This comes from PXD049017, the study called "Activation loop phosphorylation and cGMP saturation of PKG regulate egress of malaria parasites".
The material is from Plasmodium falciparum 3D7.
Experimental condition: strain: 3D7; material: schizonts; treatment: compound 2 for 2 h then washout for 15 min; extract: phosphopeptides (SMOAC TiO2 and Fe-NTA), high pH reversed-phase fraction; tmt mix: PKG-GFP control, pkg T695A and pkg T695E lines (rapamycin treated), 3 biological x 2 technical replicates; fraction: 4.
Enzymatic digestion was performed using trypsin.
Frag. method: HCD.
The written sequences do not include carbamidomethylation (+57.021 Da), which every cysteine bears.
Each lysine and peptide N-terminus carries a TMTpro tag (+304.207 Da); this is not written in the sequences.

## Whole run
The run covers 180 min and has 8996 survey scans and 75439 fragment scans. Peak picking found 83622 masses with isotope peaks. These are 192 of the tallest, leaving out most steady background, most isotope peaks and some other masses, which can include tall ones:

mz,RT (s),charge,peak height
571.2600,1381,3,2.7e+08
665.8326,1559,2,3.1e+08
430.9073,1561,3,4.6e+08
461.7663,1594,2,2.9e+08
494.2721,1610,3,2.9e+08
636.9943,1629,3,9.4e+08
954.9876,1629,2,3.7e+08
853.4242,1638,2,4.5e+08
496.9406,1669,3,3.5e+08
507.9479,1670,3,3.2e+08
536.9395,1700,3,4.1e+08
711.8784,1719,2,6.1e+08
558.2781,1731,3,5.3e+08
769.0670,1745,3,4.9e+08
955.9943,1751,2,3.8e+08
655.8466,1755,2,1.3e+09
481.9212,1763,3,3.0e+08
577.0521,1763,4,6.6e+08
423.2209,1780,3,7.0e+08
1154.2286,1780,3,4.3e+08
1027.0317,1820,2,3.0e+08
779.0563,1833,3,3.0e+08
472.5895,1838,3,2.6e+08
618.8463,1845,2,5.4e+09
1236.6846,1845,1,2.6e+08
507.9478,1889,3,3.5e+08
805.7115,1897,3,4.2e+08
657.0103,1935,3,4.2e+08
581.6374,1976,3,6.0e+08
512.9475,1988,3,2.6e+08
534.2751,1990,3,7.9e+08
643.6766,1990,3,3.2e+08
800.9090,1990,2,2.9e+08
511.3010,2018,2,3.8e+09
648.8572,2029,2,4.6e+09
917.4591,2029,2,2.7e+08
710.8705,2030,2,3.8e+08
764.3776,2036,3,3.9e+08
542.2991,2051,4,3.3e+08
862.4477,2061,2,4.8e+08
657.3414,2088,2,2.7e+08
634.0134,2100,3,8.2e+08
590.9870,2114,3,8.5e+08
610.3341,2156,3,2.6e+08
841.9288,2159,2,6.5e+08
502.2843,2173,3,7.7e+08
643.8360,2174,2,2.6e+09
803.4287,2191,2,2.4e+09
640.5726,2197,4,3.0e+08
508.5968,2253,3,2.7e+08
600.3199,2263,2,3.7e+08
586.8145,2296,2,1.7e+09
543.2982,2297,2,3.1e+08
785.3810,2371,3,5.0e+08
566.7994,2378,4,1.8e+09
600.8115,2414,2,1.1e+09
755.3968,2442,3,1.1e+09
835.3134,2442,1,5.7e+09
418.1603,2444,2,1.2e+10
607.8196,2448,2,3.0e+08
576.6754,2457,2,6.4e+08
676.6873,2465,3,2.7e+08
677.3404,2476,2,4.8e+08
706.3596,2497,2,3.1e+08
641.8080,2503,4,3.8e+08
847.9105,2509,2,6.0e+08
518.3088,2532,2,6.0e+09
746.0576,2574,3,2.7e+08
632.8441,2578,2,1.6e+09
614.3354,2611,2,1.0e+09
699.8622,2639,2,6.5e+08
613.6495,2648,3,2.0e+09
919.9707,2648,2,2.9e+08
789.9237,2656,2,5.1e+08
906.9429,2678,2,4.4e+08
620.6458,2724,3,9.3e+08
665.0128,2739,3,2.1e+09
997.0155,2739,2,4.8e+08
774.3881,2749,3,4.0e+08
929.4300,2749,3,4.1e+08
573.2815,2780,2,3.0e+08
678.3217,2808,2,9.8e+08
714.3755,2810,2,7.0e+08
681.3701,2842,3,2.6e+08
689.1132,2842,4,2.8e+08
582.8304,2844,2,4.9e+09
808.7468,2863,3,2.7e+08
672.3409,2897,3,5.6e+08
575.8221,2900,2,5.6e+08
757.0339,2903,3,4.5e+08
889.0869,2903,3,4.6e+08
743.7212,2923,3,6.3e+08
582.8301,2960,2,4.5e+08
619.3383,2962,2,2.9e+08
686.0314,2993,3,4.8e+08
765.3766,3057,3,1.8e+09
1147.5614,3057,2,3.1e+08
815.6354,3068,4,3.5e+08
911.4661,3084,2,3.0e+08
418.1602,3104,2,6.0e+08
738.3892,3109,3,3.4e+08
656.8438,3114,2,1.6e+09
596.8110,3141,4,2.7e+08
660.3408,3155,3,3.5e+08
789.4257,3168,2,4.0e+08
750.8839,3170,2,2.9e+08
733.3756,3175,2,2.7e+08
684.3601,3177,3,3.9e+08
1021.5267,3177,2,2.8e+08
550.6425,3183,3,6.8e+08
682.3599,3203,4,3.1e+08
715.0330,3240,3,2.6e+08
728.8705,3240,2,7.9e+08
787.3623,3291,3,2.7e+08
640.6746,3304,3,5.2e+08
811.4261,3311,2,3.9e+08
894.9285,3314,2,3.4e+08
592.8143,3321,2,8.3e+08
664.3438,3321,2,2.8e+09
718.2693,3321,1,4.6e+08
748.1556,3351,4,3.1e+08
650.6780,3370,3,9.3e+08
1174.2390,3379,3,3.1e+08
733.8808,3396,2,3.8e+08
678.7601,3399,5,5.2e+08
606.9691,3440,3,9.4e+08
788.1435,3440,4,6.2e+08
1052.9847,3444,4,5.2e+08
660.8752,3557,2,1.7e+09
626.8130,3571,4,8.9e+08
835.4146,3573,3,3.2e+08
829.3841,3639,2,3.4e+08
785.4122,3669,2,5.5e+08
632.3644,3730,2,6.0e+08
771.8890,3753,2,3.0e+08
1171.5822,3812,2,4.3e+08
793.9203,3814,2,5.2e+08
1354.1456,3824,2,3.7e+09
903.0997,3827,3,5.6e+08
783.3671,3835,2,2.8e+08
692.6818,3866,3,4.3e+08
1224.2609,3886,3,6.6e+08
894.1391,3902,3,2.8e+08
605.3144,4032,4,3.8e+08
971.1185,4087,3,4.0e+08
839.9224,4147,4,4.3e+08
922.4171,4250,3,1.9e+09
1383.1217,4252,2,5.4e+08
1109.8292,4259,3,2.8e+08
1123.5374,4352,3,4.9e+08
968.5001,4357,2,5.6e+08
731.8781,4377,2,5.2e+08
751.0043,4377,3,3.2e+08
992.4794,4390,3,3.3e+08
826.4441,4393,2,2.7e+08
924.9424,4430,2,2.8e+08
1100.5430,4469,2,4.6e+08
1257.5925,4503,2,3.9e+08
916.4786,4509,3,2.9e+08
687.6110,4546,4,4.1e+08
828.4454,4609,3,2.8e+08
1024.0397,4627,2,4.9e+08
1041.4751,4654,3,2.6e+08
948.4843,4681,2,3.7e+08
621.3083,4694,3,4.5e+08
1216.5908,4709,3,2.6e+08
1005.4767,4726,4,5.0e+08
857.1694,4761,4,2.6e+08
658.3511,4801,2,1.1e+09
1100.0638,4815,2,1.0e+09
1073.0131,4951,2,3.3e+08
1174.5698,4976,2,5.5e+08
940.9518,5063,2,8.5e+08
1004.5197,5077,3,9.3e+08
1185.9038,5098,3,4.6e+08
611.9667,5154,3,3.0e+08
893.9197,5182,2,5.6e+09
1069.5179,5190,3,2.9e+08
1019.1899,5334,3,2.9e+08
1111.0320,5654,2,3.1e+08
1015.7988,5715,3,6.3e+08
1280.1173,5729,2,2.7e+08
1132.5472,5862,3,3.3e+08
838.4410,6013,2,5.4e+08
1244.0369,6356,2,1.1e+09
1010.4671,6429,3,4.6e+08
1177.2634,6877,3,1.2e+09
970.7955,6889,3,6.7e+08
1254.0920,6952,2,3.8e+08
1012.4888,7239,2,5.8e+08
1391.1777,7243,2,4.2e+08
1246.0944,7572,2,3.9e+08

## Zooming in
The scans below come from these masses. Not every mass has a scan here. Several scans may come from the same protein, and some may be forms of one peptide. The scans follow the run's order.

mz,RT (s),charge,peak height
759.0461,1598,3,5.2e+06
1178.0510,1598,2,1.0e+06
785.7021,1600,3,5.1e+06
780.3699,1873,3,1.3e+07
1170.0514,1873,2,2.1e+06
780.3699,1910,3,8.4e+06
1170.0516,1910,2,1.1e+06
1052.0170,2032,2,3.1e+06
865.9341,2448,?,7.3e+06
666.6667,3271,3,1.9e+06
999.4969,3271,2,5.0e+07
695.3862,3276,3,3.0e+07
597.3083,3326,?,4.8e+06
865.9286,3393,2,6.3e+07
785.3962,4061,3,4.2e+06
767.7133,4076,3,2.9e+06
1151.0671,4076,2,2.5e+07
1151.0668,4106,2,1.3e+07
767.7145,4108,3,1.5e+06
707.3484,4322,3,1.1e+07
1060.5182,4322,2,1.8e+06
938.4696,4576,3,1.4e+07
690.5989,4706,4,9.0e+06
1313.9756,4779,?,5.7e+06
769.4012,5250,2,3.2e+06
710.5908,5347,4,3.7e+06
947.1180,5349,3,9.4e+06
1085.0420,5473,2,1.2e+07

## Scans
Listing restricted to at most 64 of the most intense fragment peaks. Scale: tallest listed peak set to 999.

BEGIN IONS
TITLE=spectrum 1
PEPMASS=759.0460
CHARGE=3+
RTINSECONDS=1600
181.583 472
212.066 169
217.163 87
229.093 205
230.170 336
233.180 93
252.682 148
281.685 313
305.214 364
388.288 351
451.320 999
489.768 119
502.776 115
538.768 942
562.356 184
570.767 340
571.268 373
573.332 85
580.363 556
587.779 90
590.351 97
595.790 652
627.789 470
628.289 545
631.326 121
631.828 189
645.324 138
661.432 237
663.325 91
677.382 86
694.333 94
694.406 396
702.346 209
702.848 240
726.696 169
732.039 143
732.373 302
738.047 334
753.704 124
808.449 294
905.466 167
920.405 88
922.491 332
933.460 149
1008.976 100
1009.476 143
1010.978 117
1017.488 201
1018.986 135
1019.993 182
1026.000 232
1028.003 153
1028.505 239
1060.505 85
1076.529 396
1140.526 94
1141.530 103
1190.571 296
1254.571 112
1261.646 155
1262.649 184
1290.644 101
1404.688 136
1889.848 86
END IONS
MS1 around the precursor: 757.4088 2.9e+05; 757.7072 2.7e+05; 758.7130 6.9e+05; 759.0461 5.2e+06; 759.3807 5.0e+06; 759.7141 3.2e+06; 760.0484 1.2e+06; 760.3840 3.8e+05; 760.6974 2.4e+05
Peaks accounted for: y1 451.320, y2 580.363, y3 694.406, y4 808.449, y5 922.491, b7 1140.526, b7²⁺ 570.767, b8 1254.571, b8²⁺ 627.789, y2-H2O 562.356, y3-NH3 677.382, y5-NH3 905.466, b2-NH3 573.332, b7-CH4SO 1076.529, b8-CH4SO 1190.571, tag ion 305.214, b7²⁺+i 571.268, b8²⁺+i 628.289, b7+i 1141.530
Best hit: REM[+15.9949]SSNDNVNNNEK
Conf.: almost certain
Protein: Major facilitator superfamily-related transporter, putative (PF3D7_1129900, Q8II64)

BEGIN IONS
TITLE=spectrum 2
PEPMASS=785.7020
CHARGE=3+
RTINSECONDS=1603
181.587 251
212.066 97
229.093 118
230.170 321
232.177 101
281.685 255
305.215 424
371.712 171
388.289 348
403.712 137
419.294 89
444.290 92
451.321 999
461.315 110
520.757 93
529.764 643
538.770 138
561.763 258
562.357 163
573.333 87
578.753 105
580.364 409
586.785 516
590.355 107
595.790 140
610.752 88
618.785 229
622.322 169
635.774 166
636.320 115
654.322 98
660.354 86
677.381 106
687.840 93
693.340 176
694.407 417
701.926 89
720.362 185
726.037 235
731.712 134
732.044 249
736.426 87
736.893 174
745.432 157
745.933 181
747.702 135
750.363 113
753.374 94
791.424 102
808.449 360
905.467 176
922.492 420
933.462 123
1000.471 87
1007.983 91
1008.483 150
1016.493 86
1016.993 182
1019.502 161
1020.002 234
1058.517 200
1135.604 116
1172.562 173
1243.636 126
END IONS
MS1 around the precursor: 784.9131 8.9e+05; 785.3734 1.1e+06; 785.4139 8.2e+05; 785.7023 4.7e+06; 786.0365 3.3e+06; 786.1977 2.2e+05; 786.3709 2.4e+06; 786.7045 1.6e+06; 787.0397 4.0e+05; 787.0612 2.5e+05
Relative to scan 1, the neutral mass is about 79.97 Da heavier. The peaks in common include that scan's y1, y2, y3, y4 and y5. Moved by the same mass, divided by the ion's charge: that scan's b7²⁺ to 610.752.
Peaks accounted for: y1 451.321, y2 580.364, y3 694.407, y4 808.449, y5 922.492, y7 1135.604, b1 461.315, b2 590.355, b7²⁺ 610.752, y3-NH3 677.381, y4-NH3 791.424, y5-NH3 905.467, b2-NH3 573.333, b3-NH3 720.362, b4-H3PO4²⁺ 403.712, b7-H3PO4²⁺ 561.763, b8-H3PO4²⁺ 618.785, tag ion 305.215
Best hit: REM[+15.9949]S[+79.9663]SNDNVNNNEK
Conf.: highly likely
Could also be: REM[+15.9949]SS[+79.9663]NDNVNNNEK - less likely
The fragments leave the site open.
Protein: Major facilitator superfamily-related transporter, putative (PF3D7_1129900, Q8II64)

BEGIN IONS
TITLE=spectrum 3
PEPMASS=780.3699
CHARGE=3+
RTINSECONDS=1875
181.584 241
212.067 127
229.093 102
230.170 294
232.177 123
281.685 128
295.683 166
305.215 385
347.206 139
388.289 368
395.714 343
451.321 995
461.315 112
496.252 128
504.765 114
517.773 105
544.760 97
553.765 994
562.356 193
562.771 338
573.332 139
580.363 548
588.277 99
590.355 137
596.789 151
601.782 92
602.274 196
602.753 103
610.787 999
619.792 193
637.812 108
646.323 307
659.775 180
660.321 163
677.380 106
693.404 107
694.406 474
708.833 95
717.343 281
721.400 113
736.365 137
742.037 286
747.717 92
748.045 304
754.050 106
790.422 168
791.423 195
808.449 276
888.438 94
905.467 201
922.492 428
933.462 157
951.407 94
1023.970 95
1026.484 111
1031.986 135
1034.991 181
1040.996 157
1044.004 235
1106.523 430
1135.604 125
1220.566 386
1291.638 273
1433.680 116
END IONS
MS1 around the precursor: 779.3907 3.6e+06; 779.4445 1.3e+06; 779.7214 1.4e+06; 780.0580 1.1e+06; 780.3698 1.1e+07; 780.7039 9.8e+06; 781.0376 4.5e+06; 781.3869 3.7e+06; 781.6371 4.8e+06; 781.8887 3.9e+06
Relative to scan 2, this peptide measures about 16.00 Da lighter. Shared peaks include scan 2's b1, b2, y1, y2, y3, y4, y5 and y7. Moved by the same mass, divided by the ion's charge: scan 2's b7²⁺ to 602.753.
Peaks accounted for: y1 451.321, y2 580.363, y3 694.406, y4 808.449, y5 922.492, y7 1135.604, b1 461.315, b2 590.355, b2²⁺ 295.683, b3 721.400, b7²⁺ 602.753, b8²⁺ 659.775, y2-H2O 562.356, y3-NH3 677.380, y4-NH3 791.423, y5-NH3 905.467, b2-NH3 573.332, b4-H3PO4 790.422, b4-H3PO4²⁺ 395.714, b6-H3PO4²⁺ 496.252, b7-H3PO4 1106.523, b7-H3PO4²⁺ 553.765, b8-H3PO4 1220.566, b8-H3PO4²⁺ 610.787, b9-H3PO4²⁺ 660.321, b10-H3PO4 1433.680, b10-H3PO4²⁺ 717.343, a3 693.404, precursor-H3PO4³⁺ 747.717, int. NN 229.093, tag ion 305.215
Best hit: REMS[+79.9663]SNDNVNNNEK
Conf.: almost certain
Protein: Major facilitator superfamily-related transporter, putative (PF3D7_1129900, Q8II64)

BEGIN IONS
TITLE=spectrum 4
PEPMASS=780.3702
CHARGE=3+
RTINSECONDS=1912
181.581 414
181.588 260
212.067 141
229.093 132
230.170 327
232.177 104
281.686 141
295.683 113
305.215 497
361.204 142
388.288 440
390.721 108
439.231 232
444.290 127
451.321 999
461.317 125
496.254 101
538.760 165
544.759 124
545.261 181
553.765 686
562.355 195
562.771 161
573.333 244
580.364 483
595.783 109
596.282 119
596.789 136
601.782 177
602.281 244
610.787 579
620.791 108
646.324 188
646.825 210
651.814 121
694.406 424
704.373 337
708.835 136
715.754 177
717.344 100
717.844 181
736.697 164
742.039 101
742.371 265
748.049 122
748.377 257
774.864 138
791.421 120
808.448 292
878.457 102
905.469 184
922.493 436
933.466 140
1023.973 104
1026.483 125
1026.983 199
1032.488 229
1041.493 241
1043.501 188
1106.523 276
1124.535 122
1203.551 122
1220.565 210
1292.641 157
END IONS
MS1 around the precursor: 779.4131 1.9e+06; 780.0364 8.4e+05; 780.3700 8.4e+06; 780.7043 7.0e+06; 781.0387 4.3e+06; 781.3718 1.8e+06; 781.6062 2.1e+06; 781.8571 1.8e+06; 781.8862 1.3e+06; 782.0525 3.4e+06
The same precursor as scan 3. Recurring here: that scan's b1, b2²⁺, y1, y2, y3, y4 and y5.
Peaks accounted for: y1 451.321, y2 580.364, y3 694.406, y4 808.448, y5 922.493, b1 461.317, b2²⁺ 295.683, b3²⁺ 361.204, y2-H2O 562.355, y4-NH3 791.421, y5-NH3 905.469, y10-NH3²⁺ 717.844, b2-NH3 573.333, b3-NH3 704.373, b5-H3PO4²⁺ 439.231, b6-H3PO4²⁺ 496.254, b7-H3PO4 1106.523, b7-H3PO4²⁺ 553.765, b8-H3PO4 1220.565, b8-H3PO4²⁺ 610.787, b10-H3PO4²⁺ 717.344, int. NN 229.093, tag ion 305.215
Best hit: REMS[+79.9663]SNDNVNNNEK
Conf.: highly likely
Could also be: REMSS[+79.9663]NDNVNNNEK - less likely
The fragments leave the site open.
Protein: Major facilitator superfamily-related transporter, putative (PF3D7_1129900, Q8II64)

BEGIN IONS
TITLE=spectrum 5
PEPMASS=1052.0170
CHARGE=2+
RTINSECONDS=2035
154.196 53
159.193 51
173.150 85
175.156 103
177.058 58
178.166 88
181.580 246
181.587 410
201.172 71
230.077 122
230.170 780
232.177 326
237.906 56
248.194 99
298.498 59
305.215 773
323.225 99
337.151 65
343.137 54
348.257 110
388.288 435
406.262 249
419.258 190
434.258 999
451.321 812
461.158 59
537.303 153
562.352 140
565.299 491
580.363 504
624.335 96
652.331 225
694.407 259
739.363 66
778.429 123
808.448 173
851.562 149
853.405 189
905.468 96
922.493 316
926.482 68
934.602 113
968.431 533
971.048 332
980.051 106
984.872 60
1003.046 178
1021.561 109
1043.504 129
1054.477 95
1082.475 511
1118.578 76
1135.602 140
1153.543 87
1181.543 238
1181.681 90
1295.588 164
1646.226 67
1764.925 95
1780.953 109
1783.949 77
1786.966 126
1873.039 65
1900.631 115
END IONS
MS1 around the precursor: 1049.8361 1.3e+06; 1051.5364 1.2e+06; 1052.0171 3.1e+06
Against scan 1, this peptide measures about 172.10 Da lighter. Shared peaks include that scan's y1, y2, y3, y4 and y5. Moved by the same mass: scan 1's b7 to 968.431 (b6 here), b8 to 1082.475 (b7 here).
Peaks accounted for: y1 451.321, y2 580.363, y3 694.407, y4 808.448, y5 922.493, y6 1021.561, y7 1135.602, b1 434.258, b2 565.299, b3 652.331, b4 739.363, b5 853.405, b6 968.431, b7 1082.475, b8 1181.543, b9 1295.588, y2-H2O 562.352, y5-NH3 905.468, y7-NH3 1118.578, a1 406.262, a2 537.303, a3 624.335, a7 1054.477, a8 1153.543, precursor-NH3²⁺ 1043.504, int. ND 230.077, int. NNN 343.137, tag ion 305.215
Best hit: EMSSNDNVNNNEK
Conf.: almost certain
Protein: Major facilitator superfamily-related transporter, putative (PF3D7_1129900, Q8II64)

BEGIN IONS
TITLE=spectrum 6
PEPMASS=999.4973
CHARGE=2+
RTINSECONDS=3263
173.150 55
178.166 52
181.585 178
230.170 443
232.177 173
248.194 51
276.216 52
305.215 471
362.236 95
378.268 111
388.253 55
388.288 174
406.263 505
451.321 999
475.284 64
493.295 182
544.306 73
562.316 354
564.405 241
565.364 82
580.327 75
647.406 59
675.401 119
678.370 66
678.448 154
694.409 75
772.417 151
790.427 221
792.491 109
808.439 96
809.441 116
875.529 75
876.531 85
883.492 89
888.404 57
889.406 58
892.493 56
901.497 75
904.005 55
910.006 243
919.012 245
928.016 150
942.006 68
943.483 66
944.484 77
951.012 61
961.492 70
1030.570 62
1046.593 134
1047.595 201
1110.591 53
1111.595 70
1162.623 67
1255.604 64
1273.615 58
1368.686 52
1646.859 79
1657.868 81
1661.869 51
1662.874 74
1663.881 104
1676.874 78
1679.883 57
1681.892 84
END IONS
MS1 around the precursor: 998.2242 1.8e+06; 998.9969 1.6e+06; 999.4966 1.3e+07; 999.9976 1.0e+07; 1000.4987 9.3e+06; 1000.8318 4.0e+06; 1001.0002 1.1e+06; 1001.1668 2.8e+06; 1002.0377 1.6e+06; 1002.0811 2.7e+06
Peaks accounted for: y1 451.321, y2 564.405, y3 678.448, y4 792.491, y7 1110.591, b1 406.263, b2 493.295, b5 888.404, y5-CH4SO 875.529, y7-CH4SO 1046.593, b2-H2O 475.284, b3-H3PO4 562.316, b4-H3PO4 675.401, b5-H3PO4 790.427, b7-H3PO4 961.492, a1 378.268, tag ion 305.215, b5+i 889.406, y7+i 1111.595
Best hit: TSS[+79.9663]IDGNM[+15.9949]NNIK
Conf.: almost certain
Protein: PPPDE peptidase domain-containing protein, putative (PF3D7_1217900, Q8I5M9)

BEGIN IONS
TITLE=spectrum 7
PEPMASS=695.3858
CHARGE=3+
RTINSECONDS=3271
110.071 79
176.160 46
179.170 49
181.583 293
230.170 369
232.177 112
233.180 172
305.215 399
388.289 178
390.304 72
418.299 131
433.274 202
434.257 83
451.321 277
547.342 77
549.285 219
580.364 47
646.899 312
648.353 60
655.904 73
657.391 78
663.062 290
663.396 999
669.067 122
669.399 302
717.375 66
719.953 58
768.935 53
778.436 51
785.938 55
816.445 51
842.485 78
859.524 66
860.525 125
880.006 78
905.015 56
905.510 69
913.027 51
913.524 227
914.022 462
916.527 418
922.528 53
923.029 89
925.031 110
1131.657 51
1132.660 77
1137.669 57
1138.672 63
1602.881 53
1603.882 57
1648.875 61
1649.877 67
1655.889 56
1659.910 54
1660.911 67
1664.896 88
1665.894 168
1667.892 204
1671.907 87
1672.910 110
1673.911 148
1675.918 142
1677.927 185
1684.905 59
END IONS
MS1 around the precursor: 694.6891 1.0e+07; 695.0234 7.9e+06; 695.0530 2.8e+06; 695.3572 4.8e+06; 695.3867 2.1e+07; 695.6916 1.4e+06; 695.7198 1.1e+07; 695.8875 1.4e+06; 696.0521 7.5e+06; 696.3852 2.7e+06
Peaks accounted for: y1 451.321, b1 434.257, b2 549.285, b3 648.353, b4-H3PO4 717.375, b5-H3PO4 816.445, tag ion 305.215
Best hit: EDVS[+79.9663]VSAEKK
Conf.: more likely than not
Could also be: EDVSVS[+79.9663]AEKK - less likely
The fragments leave the site open.
Protein: Major facilitator superfamily-related transporter, putative (PF3D7_1129900, Q8II64)

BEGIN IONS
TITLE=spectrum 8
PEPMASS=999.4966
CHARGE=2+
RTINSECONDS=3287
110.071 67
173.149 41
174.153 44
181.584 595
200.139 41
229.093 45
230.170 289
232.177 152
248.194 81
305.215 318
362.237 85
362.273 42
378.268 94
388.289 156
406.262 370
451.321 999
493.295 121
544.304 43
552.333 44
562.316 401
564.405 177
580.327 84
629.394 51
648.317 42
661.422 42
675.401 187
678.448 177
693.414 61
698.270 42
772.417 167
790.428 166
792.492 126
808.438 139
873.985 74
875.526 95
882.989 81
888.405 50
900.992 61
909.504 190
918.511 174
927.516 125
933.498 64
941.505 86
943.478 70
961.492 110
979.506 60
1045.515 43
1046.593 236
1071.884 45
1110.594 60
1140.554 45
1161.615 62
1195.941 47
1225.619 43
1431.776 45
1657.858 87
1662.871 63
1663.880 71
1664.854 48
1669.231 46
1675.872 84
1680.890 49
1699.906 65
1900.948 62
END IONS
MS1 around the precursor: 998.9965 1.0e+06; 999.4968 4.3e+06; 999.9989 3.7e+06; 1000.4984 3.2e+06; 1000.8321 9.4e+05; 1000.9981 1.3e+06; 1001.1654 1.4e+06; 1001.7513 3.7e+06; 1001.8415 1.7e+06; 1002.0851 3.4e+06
Same precursor as scan 6 and at about the same time. Shared peaks include scan 6's b1, b2, b5, y1, y2, y3, y4 and y7.
Peaks accounted for: y1 451.321, y2 564.405, y3 678.448, y4 792.492, y7 1110.594, y8 1225.619, b1 406.262, b2 493.295, b5 888.405, y3-NH3 661.422, y5-CH4SO 875.526, y7-CH4SO 1046.593, y8-CH4SO 1161.615, b3-H3PO4 562.316, b4-H3PO4 675.401, b5-H3PO4 790.428, b7-H3PO4 961.492, a1 378.268, tag ion 305.215
Best hit: TSS[+79.9663]IDGNM[+15.9949]NNIK
Conf.: almost certain
Protein: PPPDE peptidase domain-containing protein, putative (PF3D7_1217900, Q8I5M9)

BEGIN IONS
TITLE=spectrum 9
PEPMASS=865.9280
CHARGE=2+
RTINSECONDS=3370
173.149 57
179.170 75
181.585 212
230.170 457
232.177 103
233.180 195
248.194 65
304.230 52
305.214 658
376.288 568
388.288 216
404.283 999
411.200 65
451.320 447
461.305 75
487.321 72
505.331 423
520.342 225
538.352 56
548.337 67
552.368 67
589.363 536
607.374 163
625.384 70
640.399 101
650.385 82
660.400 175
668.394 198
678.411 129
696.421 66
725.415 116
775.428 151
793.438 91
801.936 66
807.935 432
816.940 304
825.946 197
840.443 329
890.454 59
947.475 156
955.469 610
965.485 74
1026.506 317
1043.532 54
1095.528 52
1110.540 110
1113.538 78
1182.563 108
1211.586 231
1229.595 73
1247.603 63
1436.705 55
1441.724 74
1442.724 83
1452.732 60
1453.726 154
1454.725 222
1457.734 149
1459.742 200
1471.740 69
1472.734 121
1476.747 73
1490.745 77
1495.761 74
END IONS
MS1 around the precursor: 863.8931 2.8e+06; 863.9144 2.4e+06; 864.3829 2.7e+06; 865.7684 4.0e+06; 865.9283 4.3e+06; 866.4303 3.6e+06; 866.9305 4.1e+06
Peaks accounted for: y1 451.320, b1 404.283, b2 505.331, b3 668.394, b4 725.415, b5 840.443, b6 955.469, b7 1026.506, b8 1113.538, y2-H3PO4 520.342, y3-H3PO4 607.374, y4-H3PO4 678.411, y5-H3PO4 793.438, y7-H3PO4 965.485, y9-H3PO4 1229.595, b2-H2O 487.321, b3-H2O 650.385, b8-H2O 1095.528, b9-H3PO4 1182.563, a1 376.288, a3 640.399, precursor-H3PO4²⁺ 816.940, tag ion 305.214
Best hit: VTYGDDASS[+79.9663]K
Conf.: more likely than not
Could also be: VTYGDDAS[+79.9663]SK - less likely
The fragments leave the site open.
Protein: Major facilitator superfamily-related transporter, putative (PF3D7_1129900, Q8II64)

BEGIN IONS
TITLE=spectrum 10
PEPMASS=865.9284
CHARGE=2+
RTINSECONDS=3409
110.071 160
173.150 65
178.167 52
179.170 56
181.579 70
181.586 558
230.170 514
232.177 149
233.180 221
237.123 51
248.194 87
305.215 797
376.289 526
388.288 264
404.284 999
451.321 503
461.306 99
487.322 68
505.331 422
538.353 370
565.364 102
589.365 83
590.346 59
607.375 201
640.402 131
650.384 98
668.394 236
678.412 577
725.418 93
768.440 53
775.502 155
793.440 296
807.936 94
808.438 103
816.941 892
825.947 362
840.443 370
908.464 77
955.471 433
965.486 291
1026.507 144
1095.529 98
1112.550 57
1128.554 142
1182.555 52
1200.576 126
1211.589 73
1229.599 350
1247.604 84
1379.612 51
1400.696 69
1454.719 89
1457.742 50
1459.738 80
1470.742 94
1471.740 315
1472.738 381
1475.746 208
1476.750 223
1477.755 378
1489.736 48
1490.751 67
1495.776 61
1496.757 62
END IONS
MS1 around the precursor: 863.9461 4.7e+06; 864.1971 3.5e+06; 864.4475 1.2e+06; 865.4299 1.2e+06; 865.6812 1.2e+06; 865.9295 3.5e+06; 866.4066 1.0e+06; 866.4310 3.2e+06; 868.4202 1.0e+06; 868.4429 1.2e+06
Peaks accounted for: y1 451.321, y2 538.353, b1 404.284, b2 505.331, b3 668.394, b4 725.418, b5 840.443, b6 955.471, b7 1026.507, y3-H3PO4 607.375, y4-H3PO4 678.412, y5-H3PO4 793.440, y6-H3PO4 908.464, y7-H3PO4 965.486, y8-H3PO4 1128.554, y9-H3PO4 1229.599, b2-H2O 487.322, b3-H2O 650.384, b8-H3PO4 1095.529, b9-H3PO4 1182.555, a1 376.289, a3 640.402, precursor-H3PO4²⁺ 816.941, tag ion 305.215
Best hit: VTYGDDAS[+79.9663]SK
Conf.: almost certain
Protein: Major facilitator superfamily-related transporter, putative (PF3D7_1129900, Q8II64)

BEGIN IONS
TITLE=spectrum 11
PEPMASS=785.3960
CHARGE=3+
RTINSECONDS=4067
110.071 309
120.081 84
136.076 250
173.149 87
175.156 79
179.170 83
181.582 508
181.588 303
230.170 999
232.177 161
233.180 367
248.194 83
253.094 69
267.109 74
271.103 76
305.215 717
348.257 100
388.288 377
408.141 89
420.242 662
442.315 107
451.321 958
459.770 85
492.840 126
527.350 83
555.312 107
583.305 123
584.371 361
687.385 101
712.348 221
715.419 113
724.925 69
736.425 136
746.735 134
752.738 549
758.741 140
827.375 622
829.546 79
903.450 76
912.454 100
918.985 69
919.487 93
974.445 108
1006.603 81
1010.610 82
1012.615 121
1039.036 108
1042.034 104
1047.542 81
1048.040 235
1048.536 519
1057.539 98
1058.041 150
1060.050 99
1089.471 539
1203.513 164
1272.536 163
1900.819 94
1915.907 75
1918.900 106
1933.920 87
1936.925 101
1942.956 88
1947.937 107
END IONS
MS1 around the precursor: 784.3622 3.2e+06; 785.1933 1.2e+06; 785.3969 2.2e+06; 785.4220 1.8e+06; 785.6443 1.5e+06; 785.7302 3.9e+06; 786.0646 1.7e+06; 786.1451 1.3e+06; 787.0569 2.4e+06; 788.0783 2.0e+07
Peaks accounted for: y1 451.321, y2²⁺ 442.315, y3²⁺ 492.840, b1 420.242, b2 583.305, b3 712.348, b4 827.375, b5 974.445, b6 1089.471, b7 1203.513, y4-H3PO4²⁺ 527.350, y5-H3PO4²⁺ 584.371, y7-H3PO4²⁺ 715.419, y10-H3PO4²⁺ 918.985, b8-H3PO4 1272.536, b10-H3PO4²⁺ 903.450, a2 555.312, precursor-H3PO4³⁺ 752.738, int. YED 408.141, imm F 120.081, imm Y 136.076, tag ion 305.215, y10-H3PO4²⁺+i 919.487
Best hit: DYEDFDNS[+79.9663]TKK
Conf.: almost certain
Protein: Major facilitator superfamily-related transporter, putative (PF3D7_1129900, Q8II64)

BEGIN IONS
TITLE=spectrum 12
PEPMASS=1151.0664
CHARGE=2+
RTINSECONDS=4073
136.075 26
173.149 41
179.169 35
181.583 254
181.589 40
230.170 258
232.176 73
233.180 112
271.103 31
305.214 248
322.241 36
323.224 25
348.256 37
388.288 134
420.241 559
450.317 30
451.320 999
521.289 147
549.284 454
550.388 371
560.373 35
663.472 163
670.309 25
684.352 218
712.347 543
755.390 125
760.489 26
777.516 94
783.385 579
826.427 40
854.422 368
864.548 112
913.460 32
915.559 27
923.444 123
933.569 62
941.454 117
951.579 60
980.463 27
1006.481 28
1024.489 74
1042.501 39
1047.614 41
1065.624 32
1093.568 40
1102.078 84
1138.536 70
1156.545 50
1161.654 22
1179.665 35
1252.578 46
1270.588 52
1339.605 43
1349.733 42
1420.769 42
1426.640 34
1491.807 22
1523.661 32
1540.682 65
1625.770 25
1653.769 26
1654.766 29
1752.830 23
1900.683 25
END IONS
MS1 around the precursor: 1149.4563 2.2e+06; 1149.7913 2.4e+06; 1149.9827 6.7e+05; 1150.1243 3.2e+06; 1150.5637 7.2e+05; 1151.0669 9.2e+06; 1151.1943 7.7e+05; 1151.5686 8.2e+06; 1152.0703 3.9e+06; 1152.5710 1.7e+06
Peaks accounted for: y1 451.320, y2 550.388, y3 663.472, y4 777.516, y5 864.548, b1 420.241, b2 549.284, b3 712.347, b4 783.385, b5 854.422, b6 941.454, b7 1042.501, b8 1156.545, b9 1270.588, y4-NH3 760.489, y6-H3PO4 933.569, y7-H3PO4 1047.614, y8-H3PO4 1161.654, y10-H3PO4 1349.733, y11-H3PO4 1420.769, y12-H3PO4 1491.807, b6-H2O 923.444, b7-H2O 1024.489, b8-H2O 1138.536, b9-H2O 1252.578, b10-H3PO4 1339.605, b11-H3PO4 1426.640, b12-H3PO4 1540.682, b13-H3PO4 1653.769, a2 521.289, a3 684.352, a4 755.390, a5 826.427, a6 913.460, precursor-H3PO4²⁺ 1102.078, imm Y 136.075, tag ion 305.214, b13-H3PO4+i 1654.766
Best hit: DEYAASTNNS[+79.9663]SNLVK
Conf.: highly likely
Could also be: DEYAAST[+79.9663]NNSSNLVK - less likely
The fragments leave the site open.
Protein: Major facilitator superfamily-related transporter, putative (PF3D7_1129900, Q8II64)

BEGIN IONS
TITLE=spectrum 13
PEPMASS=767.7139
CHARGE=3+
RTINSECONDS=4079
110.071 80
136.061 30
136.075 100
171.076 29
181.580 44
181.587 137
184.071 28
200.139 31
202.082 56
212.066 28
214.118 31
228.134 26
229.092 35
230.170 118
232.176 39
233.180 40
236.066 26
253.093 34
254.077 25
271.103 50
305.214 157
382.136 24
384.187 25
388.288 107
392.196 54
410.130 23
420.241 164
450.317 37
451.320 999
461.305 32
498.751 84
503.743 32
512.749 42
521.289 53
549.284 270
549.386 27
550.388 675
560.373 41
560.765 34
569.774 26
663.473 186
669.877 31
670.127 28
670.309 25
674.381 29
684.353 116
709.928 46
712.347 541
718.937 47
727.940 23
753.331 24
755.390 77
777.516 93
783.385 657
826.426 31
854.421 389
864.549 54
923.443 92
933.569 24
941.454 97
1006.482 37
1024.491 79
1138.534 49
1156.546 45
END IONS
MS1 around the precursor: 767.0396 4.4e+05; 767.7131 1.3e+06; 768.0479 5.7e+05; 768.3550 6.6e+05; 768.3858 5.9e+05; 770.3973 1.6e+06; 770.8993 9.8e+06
The same neutral mass as scan 12, at another charge and at about the same time. Recurring here: scan 12's b5, b6, b8, y1, y2, y3, y4 and y5.
Peaks accounted for: y1 451.320, y2 550.388, y3 663.473, y4 777.516, y5 864.549, b1 420.241, b2 549.284, b3 712.347, b4 783.385, b5 854.421, b6 941.454, b8 1156.546, y6-H3PO4 933.569, b6-H2O 923.443, b7-H2O 1024.491, b8-H2O 1138.534, a2 521.289, a3 684.353, a4 755.390, a5 826.426, int. SN-H2O 184.071, int. NL-CO 200.139, int. SN 202.082, int. NL 228.134, int. NN 229.092, imm Y 136.075, tag ion 305.214
Best hit: DEYAASTNNS[+79.9663]SNLVK
Conf.: more likely than not
Could also be: DEYAAST[+79.9663]NNSSNLVK - less likely
The fragments leave the site open.
Protein: Major facilitator superfamily-related transporter, putative (PF3D7_1129900, Q8II64)

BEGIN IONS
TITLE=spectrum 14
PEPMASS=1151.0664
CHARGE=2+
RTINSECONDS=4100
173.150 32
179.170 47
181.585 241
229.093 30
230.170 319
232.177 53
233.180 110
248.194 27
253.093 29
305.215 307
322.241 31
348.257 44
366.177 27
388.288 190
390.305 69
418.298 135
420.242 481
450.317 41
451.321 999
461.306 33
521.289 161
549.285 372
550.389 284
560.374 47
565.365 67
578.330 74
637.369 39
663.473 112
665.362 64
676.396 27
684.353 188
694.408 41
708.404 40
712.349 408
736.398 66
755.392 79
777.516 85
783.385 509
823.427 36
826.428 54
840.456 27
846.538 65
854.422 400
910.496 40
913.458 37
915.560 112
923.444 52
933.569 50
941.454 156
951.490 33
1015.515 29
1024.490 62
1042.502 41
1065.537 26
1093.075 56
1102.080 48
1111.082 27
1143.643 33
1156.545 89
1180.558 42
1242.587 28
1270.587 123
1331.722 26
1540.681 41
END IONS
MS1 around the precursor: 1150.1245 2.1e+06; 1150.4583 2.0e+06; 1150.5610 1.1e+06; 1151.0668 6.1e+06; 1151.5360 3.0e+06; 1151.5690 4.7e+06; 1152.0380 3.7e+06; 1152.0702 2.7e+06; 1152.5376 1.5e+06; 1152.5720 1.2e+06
Same precursor as scan 12 and at about the same time. A modification may sit on another residue here, which would move the fragments between the two sites. Shared peaks include that scan's b6, b7, b8, b9, y1, y2, y3 and y4.
Peaks accounted for: y1 451.321, y2 550.389, y3 663.473, y4 777.516, b1 420.242, b2 549.285, b3 712.349, b4 783.385, b5 854.422, b6 941.454, b7 1042.502, b8 1156.545, b9 1270.587, y5-H3PO4 846.538, y6-H3PO4 933.569, b6-H2O 923.444, b7-H2O 1024.490, b12-H3PO4 1540.681, a2 521.289, a3 684.353, a4 755.392, a5 826.428, a6 913.458, a9 1242.587, precursor-H3PO4²⁺ 1102.080, int. NN 229.093, tag ion 305.215
Best hit: DEYAASTNNSS[+79.9663]NLVK
Conf.: highly likely
Protein: Major facilitator superfamily-related transporter, putative (PF3D7_1129900, Q8II64)

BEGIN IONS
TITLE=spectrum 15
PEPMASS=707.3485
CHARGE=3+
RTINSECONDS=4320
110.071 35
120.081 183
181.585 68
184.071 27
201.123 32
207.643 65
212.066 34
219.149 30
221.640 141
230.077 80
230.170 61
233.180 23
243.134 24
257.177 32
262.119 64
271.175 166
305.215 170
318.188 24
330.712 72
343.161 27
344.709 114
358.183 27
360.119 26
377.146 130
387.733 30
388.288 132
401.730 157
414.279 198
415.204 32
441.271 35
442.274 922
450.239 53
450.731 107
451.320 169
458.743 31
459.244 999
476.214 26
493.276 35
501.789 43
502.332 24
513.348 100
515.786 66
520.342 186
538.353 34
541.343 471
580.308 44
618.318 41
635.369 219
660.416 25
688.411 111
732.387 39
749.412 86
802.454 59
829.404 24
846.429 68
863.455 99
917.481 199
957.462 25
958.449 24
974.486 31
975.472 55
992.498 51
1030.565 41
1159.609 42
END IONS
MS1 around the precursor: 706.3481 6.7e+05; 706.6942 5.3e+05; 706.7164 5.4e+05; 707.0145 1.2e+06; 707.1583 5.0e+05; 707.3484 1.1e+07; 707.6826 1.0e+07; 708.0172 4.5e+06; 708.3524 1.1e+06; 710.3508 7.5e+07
Peaks accounted for: y1 451.320, y2 618.318, b1 442.274, b1²⁺ 221.640, b2 541.343, b2²⁺ 271.175, b3 688.411, b3²⁺ 344.709, b4 802.454, b4²⁺ 401.730, b5 917.481, b5²⁺ 459.244, b6 1030.565, b6²⁺ 515.786, b7 1159.609, b7²⁺ 580.308, y2-H3PO4 520.342, y3-H3PO4 635.369, y3-H3PO4²⁺ 318.188, y4-H3PO4 749.412, y5-H3PO4 863.455, y6-H3PO4 992.498, b5-H2O²⁺ 450.239, b5-NH3²⁺ 450.731, a1 414.279, a2 513.348, a3 660.416, int. ND 230.077, int. LE 243.134, int. FN 262.119, int. NDL 343.161, int. FND 377.146, int. VFND 476.214, imm H 110.071, imm F 120.081, tag ion 305.215
Best hit: HVFNDLENNDS[+79.9663]K
Conf.: almost certain
Protein: Major facilitator superfamily-related transporter, putative (PF3D7_1129900, Q8II64)

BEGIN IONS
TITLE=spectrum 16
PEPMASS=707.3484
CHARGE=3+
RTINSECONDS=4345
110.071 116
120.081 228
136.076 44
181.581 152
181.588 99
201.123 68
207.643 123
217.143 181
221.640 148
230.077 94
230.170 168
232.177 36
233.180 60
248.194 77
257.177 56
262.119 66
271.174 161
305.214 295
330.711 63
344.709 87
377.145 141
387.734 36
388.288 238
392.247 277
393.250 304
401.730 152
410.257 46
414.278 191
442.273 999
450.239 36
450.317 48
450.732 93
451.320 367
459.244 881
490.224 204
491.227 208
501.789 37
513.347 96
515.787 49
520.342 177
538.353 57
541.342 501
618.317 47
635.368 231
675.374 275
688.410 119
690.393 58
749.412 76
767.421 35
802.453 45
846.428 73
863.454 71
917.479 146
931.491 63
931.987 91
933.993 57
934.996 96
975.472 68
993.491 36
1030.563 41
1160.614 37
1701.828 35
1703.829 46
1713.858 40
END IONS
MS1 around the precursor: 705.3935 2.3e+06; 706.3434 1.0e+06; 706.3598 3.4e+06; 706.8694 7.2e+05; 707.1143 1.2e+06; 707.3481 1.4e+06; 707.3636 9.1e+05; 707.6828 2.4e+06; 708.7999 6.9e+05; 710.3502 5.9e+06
The same precursor as scan 15 and at about the same time. Recurring here: scan 15's b4, b4²⁺, b5, b5²⁺, b6, b6²⁺, y1 and y2.
Peaks accounted for: y1 451.320, y2 618.317, b1 442.273, b1²⁺ 221.640, b2 541.342, b2²⁺ 271.174, b3 688.410, b3²⁺ 344.709, b4 802.453, b4²⁺ 401.730, b5 917.479, b5²⁺ 459.244, b6 1030.563, b6²⁺ 515.787, y2-H3PO4 520.342, y3-H3PO4 635.368, y4-H3PO4 749.412, y5-H3PO4 863.454, b5-H2O²⁺ 450.239, b5-NH3²⁺ 450.732, a1 414.278, a2 513.347, int. ND 230.077, int. FN 262.119, int. FND 377.145, imm H 110.071, imm F 120.081, tag ion 305.214
Best hit: HVFNDLENNDS[+79.9663]K
Conf.: almost certain
Protein: Major facilitator superfamily-related transporter, putative (PF3D7_1129900, Q8II64)

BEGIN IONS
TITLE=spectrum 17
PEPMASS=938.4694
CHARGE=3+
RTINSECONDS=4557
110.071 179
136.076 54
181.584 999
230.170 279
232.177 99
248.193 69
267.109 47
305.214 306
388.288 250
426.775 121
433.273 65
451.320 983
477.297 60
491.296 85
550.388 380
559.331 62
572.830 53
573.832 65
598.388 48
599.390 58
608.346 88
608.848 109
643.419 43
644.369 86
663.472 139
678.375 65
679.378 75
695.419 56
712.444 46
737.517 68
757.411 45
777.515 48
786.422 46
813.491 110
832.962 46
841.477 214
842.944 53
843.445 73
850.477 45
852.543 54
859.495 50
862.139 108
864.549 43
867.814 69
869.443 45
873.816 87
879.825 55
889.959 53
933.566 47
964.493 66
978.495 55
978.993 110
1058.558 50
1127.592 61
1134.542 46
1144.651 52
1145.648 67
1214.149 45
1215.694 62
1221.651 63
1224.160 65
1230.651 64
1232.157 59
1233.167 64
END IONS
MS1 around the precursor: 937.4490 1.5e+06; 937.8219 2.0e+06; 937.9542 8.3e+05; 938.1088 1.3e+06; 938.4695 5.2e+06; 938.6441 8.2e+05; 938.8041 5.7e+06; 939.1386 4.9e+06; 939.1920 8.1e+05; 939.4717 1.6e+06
Relative to scan 12, this peptide measures about 512.27 Da heavier. Recurring here: scan 12's y1, y2, y3, y4 and y5.
Peaks accounted for: y1 451.320, y2 550.388, y3 663.472, y4 777.515, y5 864.549, b1 737.517, b2 852.543, b2²⁺ 426.775, b3²⁺ 491.296, b4 1144.651, b4²⁺ 572.830, b5 1215.694, b5²⁺ 608.346, y6-H3PO4 933.566, b7-H3PO4²⁺ 678.375, b10-H3PO4²⁺ 842.944, imm Y 136.076, tag ion 305.214, b5²⁺+i 608.848, b10-H3PO4²⁺+i 843.445, b4+i 1145.648
Best hit: KDEYAAS[+79.9663]TNNS[+79.9663]SNLVK
Conf.: highly likely
Could also be: KDEYAAS[+79.9663]TNNSS[+79.9663]NLVK - less likely; KDEYAAST[+79.9663]NNS[+79.9663]SNLVK - less likely
The fragments leave the site open.
Protein: Major facilitator superfamily-related transporter, putative (PF3D7_1129900, Q8II64)

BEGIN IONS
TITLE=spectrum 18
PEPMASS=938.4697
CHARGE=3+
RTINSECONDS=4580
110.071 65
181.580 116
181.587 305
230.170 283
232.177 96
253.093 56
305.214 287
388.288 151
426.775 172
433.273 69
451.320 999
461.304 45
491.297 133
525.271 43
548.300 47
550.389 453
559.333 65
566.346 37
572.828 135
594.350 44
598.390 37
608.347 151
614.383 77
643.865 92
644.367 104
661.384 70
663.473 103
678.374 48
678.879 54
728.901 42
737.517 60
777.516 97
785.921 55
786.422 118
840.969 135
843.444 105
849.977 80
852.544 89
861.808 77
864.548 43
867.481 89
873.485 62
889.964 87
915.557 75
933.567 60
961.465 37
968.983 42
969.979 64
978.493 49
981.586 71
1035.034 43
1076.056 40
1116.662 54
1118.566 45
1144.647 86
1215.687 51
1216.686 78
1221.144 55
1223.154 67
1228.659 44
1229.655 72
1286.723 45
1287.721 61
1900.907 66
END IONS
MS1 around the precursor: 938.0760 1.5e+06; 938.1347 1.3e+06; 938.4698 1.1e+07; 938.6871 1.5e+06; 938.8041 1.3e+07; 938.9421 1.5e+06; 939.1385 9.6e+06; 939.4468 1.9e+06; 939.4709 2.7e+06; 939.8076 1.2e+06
The same precursor as scan 17 and at about the same time. The peaks in common include that scan's b4²⁺, b5, b5²⁺, y1, y2, y3, y4 and y5.
Peaks accounted for: y1 451.320, y2 550.389, y3 663.473, y4 777.516, y5 864.548, b1 737.517, b2 852.544, b2²⁺ 426.775, b3 981.586, b3²⁺ 491.297, b4 1144.647, b4²⁺ 572.828, b5 1215.687, b5²⁺ 608.347, b6 1286.723, b6²⁺ 643.865, y6-H3PO4 933.567, b7-H3PO4²⁺ 678.374, b8-H3PO4²⁺ 728.901, b9-H3PO4²⁺ 785.921, a4 1116.662, tag ion 305.214, b6²⁺+i 644.367, b7-H3PO4²⁺+i 678.879, b6+i 1287.721
Best hit: KDEYAAS[+79.9663]TNNS[+79.9663]SNLVK
Conf.: highly likely
Could also be: KDEYAAST[+79.9663]NNS[+79.9663]SNLVK - less likely
The fragments leave the site open.
Protein: Major facilitator superfamily-related transporter, putative (PF3D7_1129900, Q8II64)

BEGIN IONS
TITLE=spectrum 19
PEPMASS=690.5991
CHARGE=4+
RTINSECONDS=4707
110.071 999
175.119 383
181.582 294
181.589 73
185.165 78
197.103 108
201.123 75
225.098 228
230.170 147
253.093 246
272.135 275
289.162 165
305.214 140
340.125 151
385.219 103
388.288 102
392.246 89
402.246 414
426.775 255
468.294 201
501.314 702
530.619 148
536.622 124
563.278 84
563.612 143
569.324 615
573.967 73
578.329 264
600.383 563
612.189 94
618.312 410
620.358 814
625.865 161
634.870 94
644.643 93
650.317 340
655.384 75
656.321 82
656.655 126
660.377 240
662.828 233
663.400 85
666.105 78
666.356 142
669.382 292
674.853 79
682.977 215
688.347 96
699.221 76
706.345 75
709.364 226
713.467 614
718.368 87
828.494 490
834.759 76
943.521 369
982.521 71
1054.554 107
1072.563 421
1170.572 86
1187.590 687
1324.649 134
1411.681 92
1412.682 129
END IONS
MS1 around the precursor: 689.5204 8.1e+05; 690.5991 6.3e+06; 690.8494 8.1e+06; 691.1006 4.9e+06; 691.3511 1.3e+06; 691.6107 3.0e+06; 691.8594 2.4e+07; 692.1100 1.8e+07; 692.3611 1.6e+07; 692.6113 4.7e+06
Peaks accounted for: y1 175.119, y2 289.162, y3 402.246, y4 501.314, y5 600.383, y6 713.467, y7 828.494, y8 943.521, y9 1072.563, y10 1187.590, y11 1324.649, y11²⁺ 662.828, y12 1411.681, y12²⁺ 706.345, b2²⁺ 426.775, b5²⁺ 618.312, b6²⁺ 674.853, b7²⁺ 718.368, b9³⁺ 563.278, b12³⁺ 682.977, y2-NH3 272.135, y3-NH3 385.219, y9-H2O 1054.554, y10-NH3 1170.572, b3-H3PO4²⁺ 468.294, b5-H3PO4²⁺ 569.324, b6-H3PO4²⁺ 625.865, b7-H3PO4²⁺ 669.382, b7-H2O²⁺ 709.364, precursor-H3PO4⁴⁺ 666.105, int. SH-CO 197.103, int. IS 201.123, int. SH 225.098, int. HD 253.093, int. SHD 340.125, imm H 110.071, tag ion 305.214, b9³⁺+i 563.612, precursor-H3PO4⁴⁺+i 666.356, y12+i 1412.682
Best hit: KDT[+79.9663]SDISHDEDDLVVINR
Conf.: highly likely
Could also be: KDTS[+79.9663]DISHDEDDLVVINR - less likely
The fragments leave the site open.
Protein: t-SNARE coiled-coil homology domain-containing protein (PF3D7_1407200, Q8IM22)

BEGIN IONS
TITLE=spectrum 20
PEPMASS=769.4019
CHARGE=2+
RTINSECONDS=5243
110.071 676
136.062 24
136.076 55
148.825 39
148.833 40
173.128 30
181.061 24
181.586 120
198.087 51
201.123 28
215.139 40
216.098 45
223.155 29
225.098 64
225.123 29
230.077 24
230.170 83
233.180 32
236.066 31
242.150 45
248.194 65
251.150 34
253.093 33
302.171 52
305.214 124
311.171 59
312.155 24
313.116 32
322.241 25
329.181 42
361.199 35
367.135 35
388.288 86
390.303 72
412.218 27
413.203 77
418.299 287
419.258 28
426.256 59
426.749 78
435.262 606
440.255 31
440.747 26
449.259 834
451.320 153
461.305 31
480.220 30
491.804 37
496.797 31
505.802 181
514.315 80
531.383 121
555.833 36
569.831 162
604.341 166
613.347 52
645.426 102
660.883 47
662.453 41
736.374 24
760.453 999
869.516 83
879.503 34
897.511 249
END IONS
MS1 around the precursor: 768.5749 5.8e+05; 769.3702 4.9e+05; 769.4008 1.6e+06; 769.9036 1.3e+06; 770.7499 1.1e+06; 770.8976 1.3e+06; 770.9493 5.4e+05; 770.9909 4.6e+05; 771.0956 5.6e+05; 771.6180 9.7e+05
Peaks accounted for: b1 418.299, b2 531.383, b3 645.426, b4 760.453, b5 897.511, b5²⁺ 449.259, b6²⁺ 505.802, b7²⁺ 569.831, y2-H2O 215.139, y3-H3PO4 302.171, b5-H2O 879.503, b5-H2O²⁺ 440.255, b5-NH3²⁺ 440.747, b6-H2O²⁺ 496.797, b8-H3PO4²⁺ 604.341, b9-H3PO4²⁺ 660.883, a1 390.303, a5 869.516, int. HI-CO 223.155, int. DH-CO 225.098, int. ND 230.077, int. IQ 242.150, int. HI 251.150, int. DH 253.093, int. NDH 367.135, int. INDH 480.220, imm H 110.071, tag ion 305.214
Best hit: IINDHIQS[+79.9663]LT
Conf.: highly likely
Protein: PPPDE peptidase domain-containing protein, putative (PF3D7_1217900, Q8I5M9)

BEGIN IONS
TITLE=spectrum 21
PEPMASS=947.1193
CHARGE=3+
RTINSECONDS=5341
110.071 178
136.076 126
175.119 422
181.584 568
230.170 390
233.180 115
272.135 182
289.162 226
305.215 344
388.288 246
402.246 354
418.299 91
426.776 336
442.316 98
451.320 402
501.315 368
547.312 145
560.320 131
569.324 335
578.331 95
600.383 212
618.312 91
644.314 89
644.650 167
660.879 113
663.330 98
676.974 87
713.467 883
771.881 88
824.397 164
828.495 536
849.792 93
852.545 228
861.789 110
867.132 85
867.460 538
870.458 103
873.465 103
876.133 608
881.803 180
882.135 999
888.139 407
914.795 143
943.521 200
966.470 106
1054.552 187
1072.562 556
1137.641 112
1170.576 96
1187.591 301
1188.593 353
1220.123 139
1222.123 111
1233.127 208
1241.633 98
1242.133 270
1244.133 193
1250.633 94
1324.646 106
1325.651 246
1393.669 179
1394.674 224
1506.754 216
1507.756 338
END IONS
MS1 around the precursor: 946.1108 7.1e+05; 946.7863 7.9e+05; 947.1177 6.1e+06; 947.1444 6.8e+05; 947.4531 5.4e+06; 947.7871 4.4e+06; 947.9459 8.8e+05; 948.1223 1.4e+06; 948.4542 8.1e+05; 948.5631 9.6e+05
Compared with scan 19, the neutral mass is about 79.97 Da heavier. Recurring here: that scan's y4, y5, y6, y7, y8, y9, y10 and y11.
Peaks accounted for: y1 175.119, y2 289.162, y3 402.246, y4 501.315, y5 600.383, y6 713.467, y7 828.495, y8 943.521, y9 1072.562, y10 1187.591, y11 1324.646, b2 852.545, b2²⁺ 426.776, b5²⁺ 618.312, y2-NH3 272.135, y9-H2O 1054.552, y12-H3PO4 1393.669, y13-H3PO4 1506.754, b5-H3PO4 1137.641, b5-H3PO4²⁺ 569.324, imm H 110.071, tag ion 305.215, y10+i 1188.593, y12-H3PO4+i 1394.674, y13-H3PO4+i 1507.756
Best hit: KDTS[+79.9663]DIS[+79.9663]HDEDDLVVINR
Conf.: about even
Could also be: KDT[+79.9663]SDIS[+79.9663]HDEDDLVVINR - about even
The fragments leave the site open.
Protein: t-SNARE coiled-coil homology domain-containing protein (PF3D7_1407200, Q8IM22)

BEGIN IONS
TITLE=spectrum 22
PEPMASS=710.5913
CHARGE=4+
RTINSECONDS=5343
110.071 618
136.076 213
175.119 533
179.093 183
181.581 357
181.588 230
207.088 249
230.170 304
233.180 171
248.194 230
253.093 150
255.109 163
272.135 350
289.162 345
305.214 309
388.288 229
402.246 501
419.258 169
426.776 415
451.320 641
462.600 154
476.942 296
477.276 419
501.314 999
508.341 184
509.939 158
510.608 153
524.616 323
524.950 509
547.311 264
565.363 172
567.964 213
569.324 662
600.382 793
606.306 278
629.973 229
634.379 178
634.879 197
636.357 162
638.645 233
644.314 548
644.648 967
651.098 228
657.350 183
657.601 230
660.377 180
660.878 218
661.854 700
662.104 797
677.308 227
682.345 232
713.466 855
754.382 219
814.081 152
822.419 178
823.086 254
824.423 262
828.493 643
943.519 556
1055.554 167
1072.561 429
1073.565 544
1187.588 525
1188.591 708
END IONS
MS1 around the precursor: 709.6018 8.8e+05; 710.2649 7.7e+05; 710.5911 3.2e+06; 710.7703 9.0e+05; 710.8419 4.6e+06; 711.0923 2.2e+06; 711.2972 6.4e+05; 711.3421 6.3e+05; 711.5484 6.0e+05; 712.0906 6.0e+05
Relative to scan 19, the neutral mass is about 79.97 Da heavier. The peaks in common include that scan's y3, y4, y5, y6, y7, y8, y9 and y10.
Peaks accounted for: y1 175.119, y2 289.162, y3 402.246, y4 501.314, y5 600.382, y6 713.466, y7 828.493, y8 943.519, y9 1072.561, y10 1187.588, b2²⁺ 426.776, y2-NH3 272.135, b5-H3PO4²⁺ 569.324, imm H 110.071, tag ion 305.214, y9+i 1073.565, y10+i 1188.591
Best hit: KDTS[+79.9663]DIS[+79.9663]HDEDDLVVINR
Conf.: more likely than not
Could also be: KDT[+79.9663]SDIS[+79.9663]HDEDDLVVINR - less likely
The fragments leave the site open.
Protein: t-SNARE coiled-coil homology domain-containing protein (PF3D7_1407200, Q8IM22)

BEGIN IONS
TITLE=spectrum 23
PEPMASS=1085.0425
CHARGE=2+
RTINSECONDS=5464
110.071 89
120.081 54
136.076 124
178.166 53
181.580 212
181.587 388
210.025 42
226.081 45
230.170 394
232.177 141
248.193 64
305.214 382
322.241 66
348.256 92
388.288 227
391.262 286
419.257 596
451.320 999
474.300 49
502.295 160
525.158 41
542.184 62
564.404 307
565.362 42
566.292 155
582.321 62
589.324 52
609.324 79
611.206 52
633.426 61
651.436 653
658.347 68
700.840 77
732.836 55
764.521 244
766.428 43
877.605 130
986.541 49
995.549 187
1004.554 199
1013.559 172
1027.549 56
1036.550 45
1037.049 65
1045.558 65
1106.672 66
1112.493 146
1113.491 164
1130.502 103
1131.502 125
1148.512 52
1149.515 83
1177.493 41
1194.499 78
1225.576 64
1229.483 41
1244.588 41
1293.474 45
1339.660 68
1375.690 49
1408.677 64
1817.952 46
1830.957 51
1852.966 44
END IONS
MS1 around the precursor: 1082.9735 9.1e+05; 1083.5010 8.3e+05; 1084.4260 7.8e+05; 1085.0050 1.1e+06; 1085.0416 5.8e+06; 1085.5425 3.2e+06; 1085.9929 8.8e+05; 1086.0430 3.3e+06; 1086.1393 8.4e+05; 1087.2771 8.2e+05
Peaks accounted for: y1 451.320, y2 564.404, y3 651.436, y4 764.521, y5 877.605, y7 1106.672, b1 419.257, b2 566.292, y3-H2O 633.426, b2-CH4SO 502.295, b8-H3PO4 1194.499, a1 391.262, tag ion 305.214
Best hit: NM[+15.9949]S[+79.9663]SNENDIISLK
Conf.: about even
Could also be: NM[+15.9949]SS[+79.9663]NENDIISLK - about even
The fragments leave the site open.
Protein: PPPDE peptidase domain-containing protein, putative (PF3D7_1217900, Q8I5M9)

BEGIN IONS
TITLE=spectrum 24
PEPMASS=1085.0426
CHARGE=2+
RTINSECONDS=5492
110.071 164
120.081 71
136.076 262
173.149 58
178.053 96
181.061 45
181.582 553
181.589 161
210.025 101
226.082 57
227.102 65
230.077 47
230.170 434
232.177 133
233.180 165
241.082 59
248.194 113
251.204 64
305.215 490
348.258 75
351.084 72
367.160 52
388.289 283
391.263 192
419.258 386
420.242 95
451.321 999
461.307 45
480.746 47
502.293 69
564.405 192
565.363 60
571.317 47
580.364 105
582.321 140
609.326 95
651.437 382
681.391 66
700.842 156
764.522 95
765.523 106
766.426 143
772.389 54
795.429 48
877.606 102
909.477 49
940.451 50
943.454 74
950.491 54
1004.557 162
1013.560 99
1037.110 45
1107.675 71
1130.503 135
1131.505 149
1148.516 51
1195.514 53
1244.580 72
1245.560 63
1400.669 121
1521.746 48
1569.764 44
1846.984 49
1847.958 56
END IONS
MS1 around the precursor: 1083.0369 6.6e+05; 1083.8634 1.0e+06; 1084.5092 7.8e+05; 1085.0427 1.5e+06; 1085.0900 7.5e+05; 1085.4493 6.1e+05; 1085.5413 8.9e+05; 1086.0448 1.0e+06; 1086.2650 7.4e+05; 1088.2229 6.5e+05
Peaks accounted for: y1 451.321, y2 564.405, y3 651.437, y4 764.522, y5 877.606, b1 419.258, b2-CH4SO 502.293, a1 391.263, tag ion 305.215
Best hit: NM[+15.9949]S[+79.9663]SNENDIISLK
Conf.: about even
Could also be: NM[+15.9949]SS[+79.9663]NENDIISLK - about even
The fragments leave the site open.
Protein: PPPDE peptidase domain-containing protein, putative (PF3D7_1217900, Q8I5M9)

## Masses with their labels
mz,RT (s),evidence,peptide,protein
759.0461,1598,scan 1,REM[+15.9949]SSNDNVNNNEK,"Major facilitator superfamily-related transporter, putative (Q8II64)"
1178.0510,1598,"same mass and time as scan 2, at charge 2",REM[+15.9949]S[+79.9663]SNDNVNNNEK (site uncertain),"Major facilitator superfamily-related transporter, putative (Q8II64)"
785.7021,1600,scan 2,REM[+15.9949]S[+79.9663]SNDNVNNNEK (site uncertain),"Major facilitator superfamily-related transporter, putative (Q8II64)"
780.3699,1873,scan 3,REMS[+79.9663]SNDNVNNNEK,"Major facilitator superfamily-related transporter, putative (Q8II64)"
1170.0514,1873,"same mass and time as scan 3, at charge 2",REMS[+79.9663]SNDNVNNNEK,"Major facilitator superfamily-related transporter, putative (Q8II64)"
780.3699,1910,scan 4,REMS[+79.9663]SNDNVNNNEK (site uncertain),"Major facilitator superfamily-related transporter, putative (Q8II64)"
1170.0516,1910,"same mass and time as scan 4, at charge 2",REMS[+79.9663]SNDNVNNNEK (site uncertain),"Major facilitator superfamily-related transporter, putative (Q8II64)"
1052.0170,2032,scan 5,EMSSNDNVNNNEK,"Major facilitator superfamily-related transporter, putative (Q8II64)"
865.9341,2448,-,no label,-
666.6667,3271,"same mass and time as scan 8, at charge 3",TSS[+79.9663]IDGNM[+15.9949]NNIK,"PPPDE peptidase domain-containing protein, putative (Q8I5M9)"
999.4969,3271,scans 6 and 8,TSS[+79.9663]IDGNM[+15.9949]NNIK,"PPPDE peptidase domain-containing protein, putative (Q8I5M9)"
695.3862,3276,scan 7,EDVS[+79.9663]VSAEKK (site uncertain),"Major facilitator superfamily-related transporter, putative (Q8II64)"
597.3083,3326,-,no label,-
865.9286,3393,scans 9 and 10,VTYGDDAS[+79.9663]SK,"Major facilitator superfamily-related transporter, putative (Q8II64)"
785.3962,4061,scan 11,DYEDFDNS[+79.9663]TKK,"Major facilitator superfamily-related transporter, putative (Q8II64)"
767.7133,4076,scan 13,DEYAASTNNS[+79.9663]SNLVK (site uncertain),"Major facilitator superfamily-related transporter, putative (Q8II64)"
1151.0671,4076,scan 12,DEYAASTNNS[+79.9663]SNLVK (site uncertain),"Major facilitator superfamily-related transporter, putative (Q8II64)"
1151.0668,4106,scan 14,DEYAASTNNSS[+79.9663]NLVK,"Major facilitator superfamily-related transporter, putative (Q8II64)"
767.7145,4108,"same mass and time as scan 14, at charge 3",DEYAASTNNSS[+79.9663]NLVK,"Major facilitator superfamily-related transporter, putative (Q8II64)"
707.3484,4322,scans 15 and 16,HVFNDLENNDS[+79.9663]K,"Major facilitator superfamily-related transporter, putative (Q8II64)"
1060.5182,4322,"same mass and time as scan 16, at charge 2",HVFNDLENNDS[+79.9663]K,"Major facilitator superfamily-related transporter, putative (Q8II64)"
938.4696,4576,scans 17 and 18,KDEYAAS[+79.9663]TNNS[+79.9663]SNLVK (site uncertain),"Major facilitator superfamily-related transporter, putative (Q8II64)"
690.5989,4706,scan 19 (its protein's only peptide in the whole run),KDT[+79.9663]SDISHDEDDLVVINR (site uncertain),t-SNARE coiled-coil homology domain-containing protein (Q8IM22) (rests on one peptide)
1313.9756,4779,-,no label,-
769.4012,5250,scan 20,IINDHIQS[+79.9663]LT,"PPPDE peptidase domain-containing protein, putative (Q8I5M9)"
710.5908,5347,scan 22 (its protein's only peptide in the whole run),KDTS[+79.9663]DIS[+79.9663]HDEDDLVVINR (site uncertain),t-SNARE coiled-coil homology domain-containing protein (Q8IM22) (rests on one peptide)
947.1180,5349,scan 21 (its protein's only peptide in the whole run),KDTS[+79.9663]DIS[+79.9663]HDEDDLVVINR (site uncertain),t-SNARE coiled-coil homology domain-containing protein (Q8IM22) (rests on one peptide)
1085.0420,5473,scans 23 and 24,NM[+15.9949]S[+79.9663]SNENDIISLK (site uncertain),"PPPDE peptidase domain-containing protein, putative (Q8I5M9)"

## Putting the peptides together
- Scans 1, 2, 3, 4, 5, 7, 9, 10, 11, 12, 13, 14, 15, 16, 17 and 18: 8 peptides of Major facilitator superfamily-related transporter, putative (PF3D7_1129900, Q8II64). These scans cover residues 17-26, 31-44, 312-322, 373-400 and 600-609 of its 609 residues.
- Scans 6, 8, 20, 23 and 24: 3 peptides of PPPDE peptidase domain-containing protein, putative (PF3D7_1217900, Q8I5M9). These scans cover residues 214-238 and 474-483 of its 483 residues.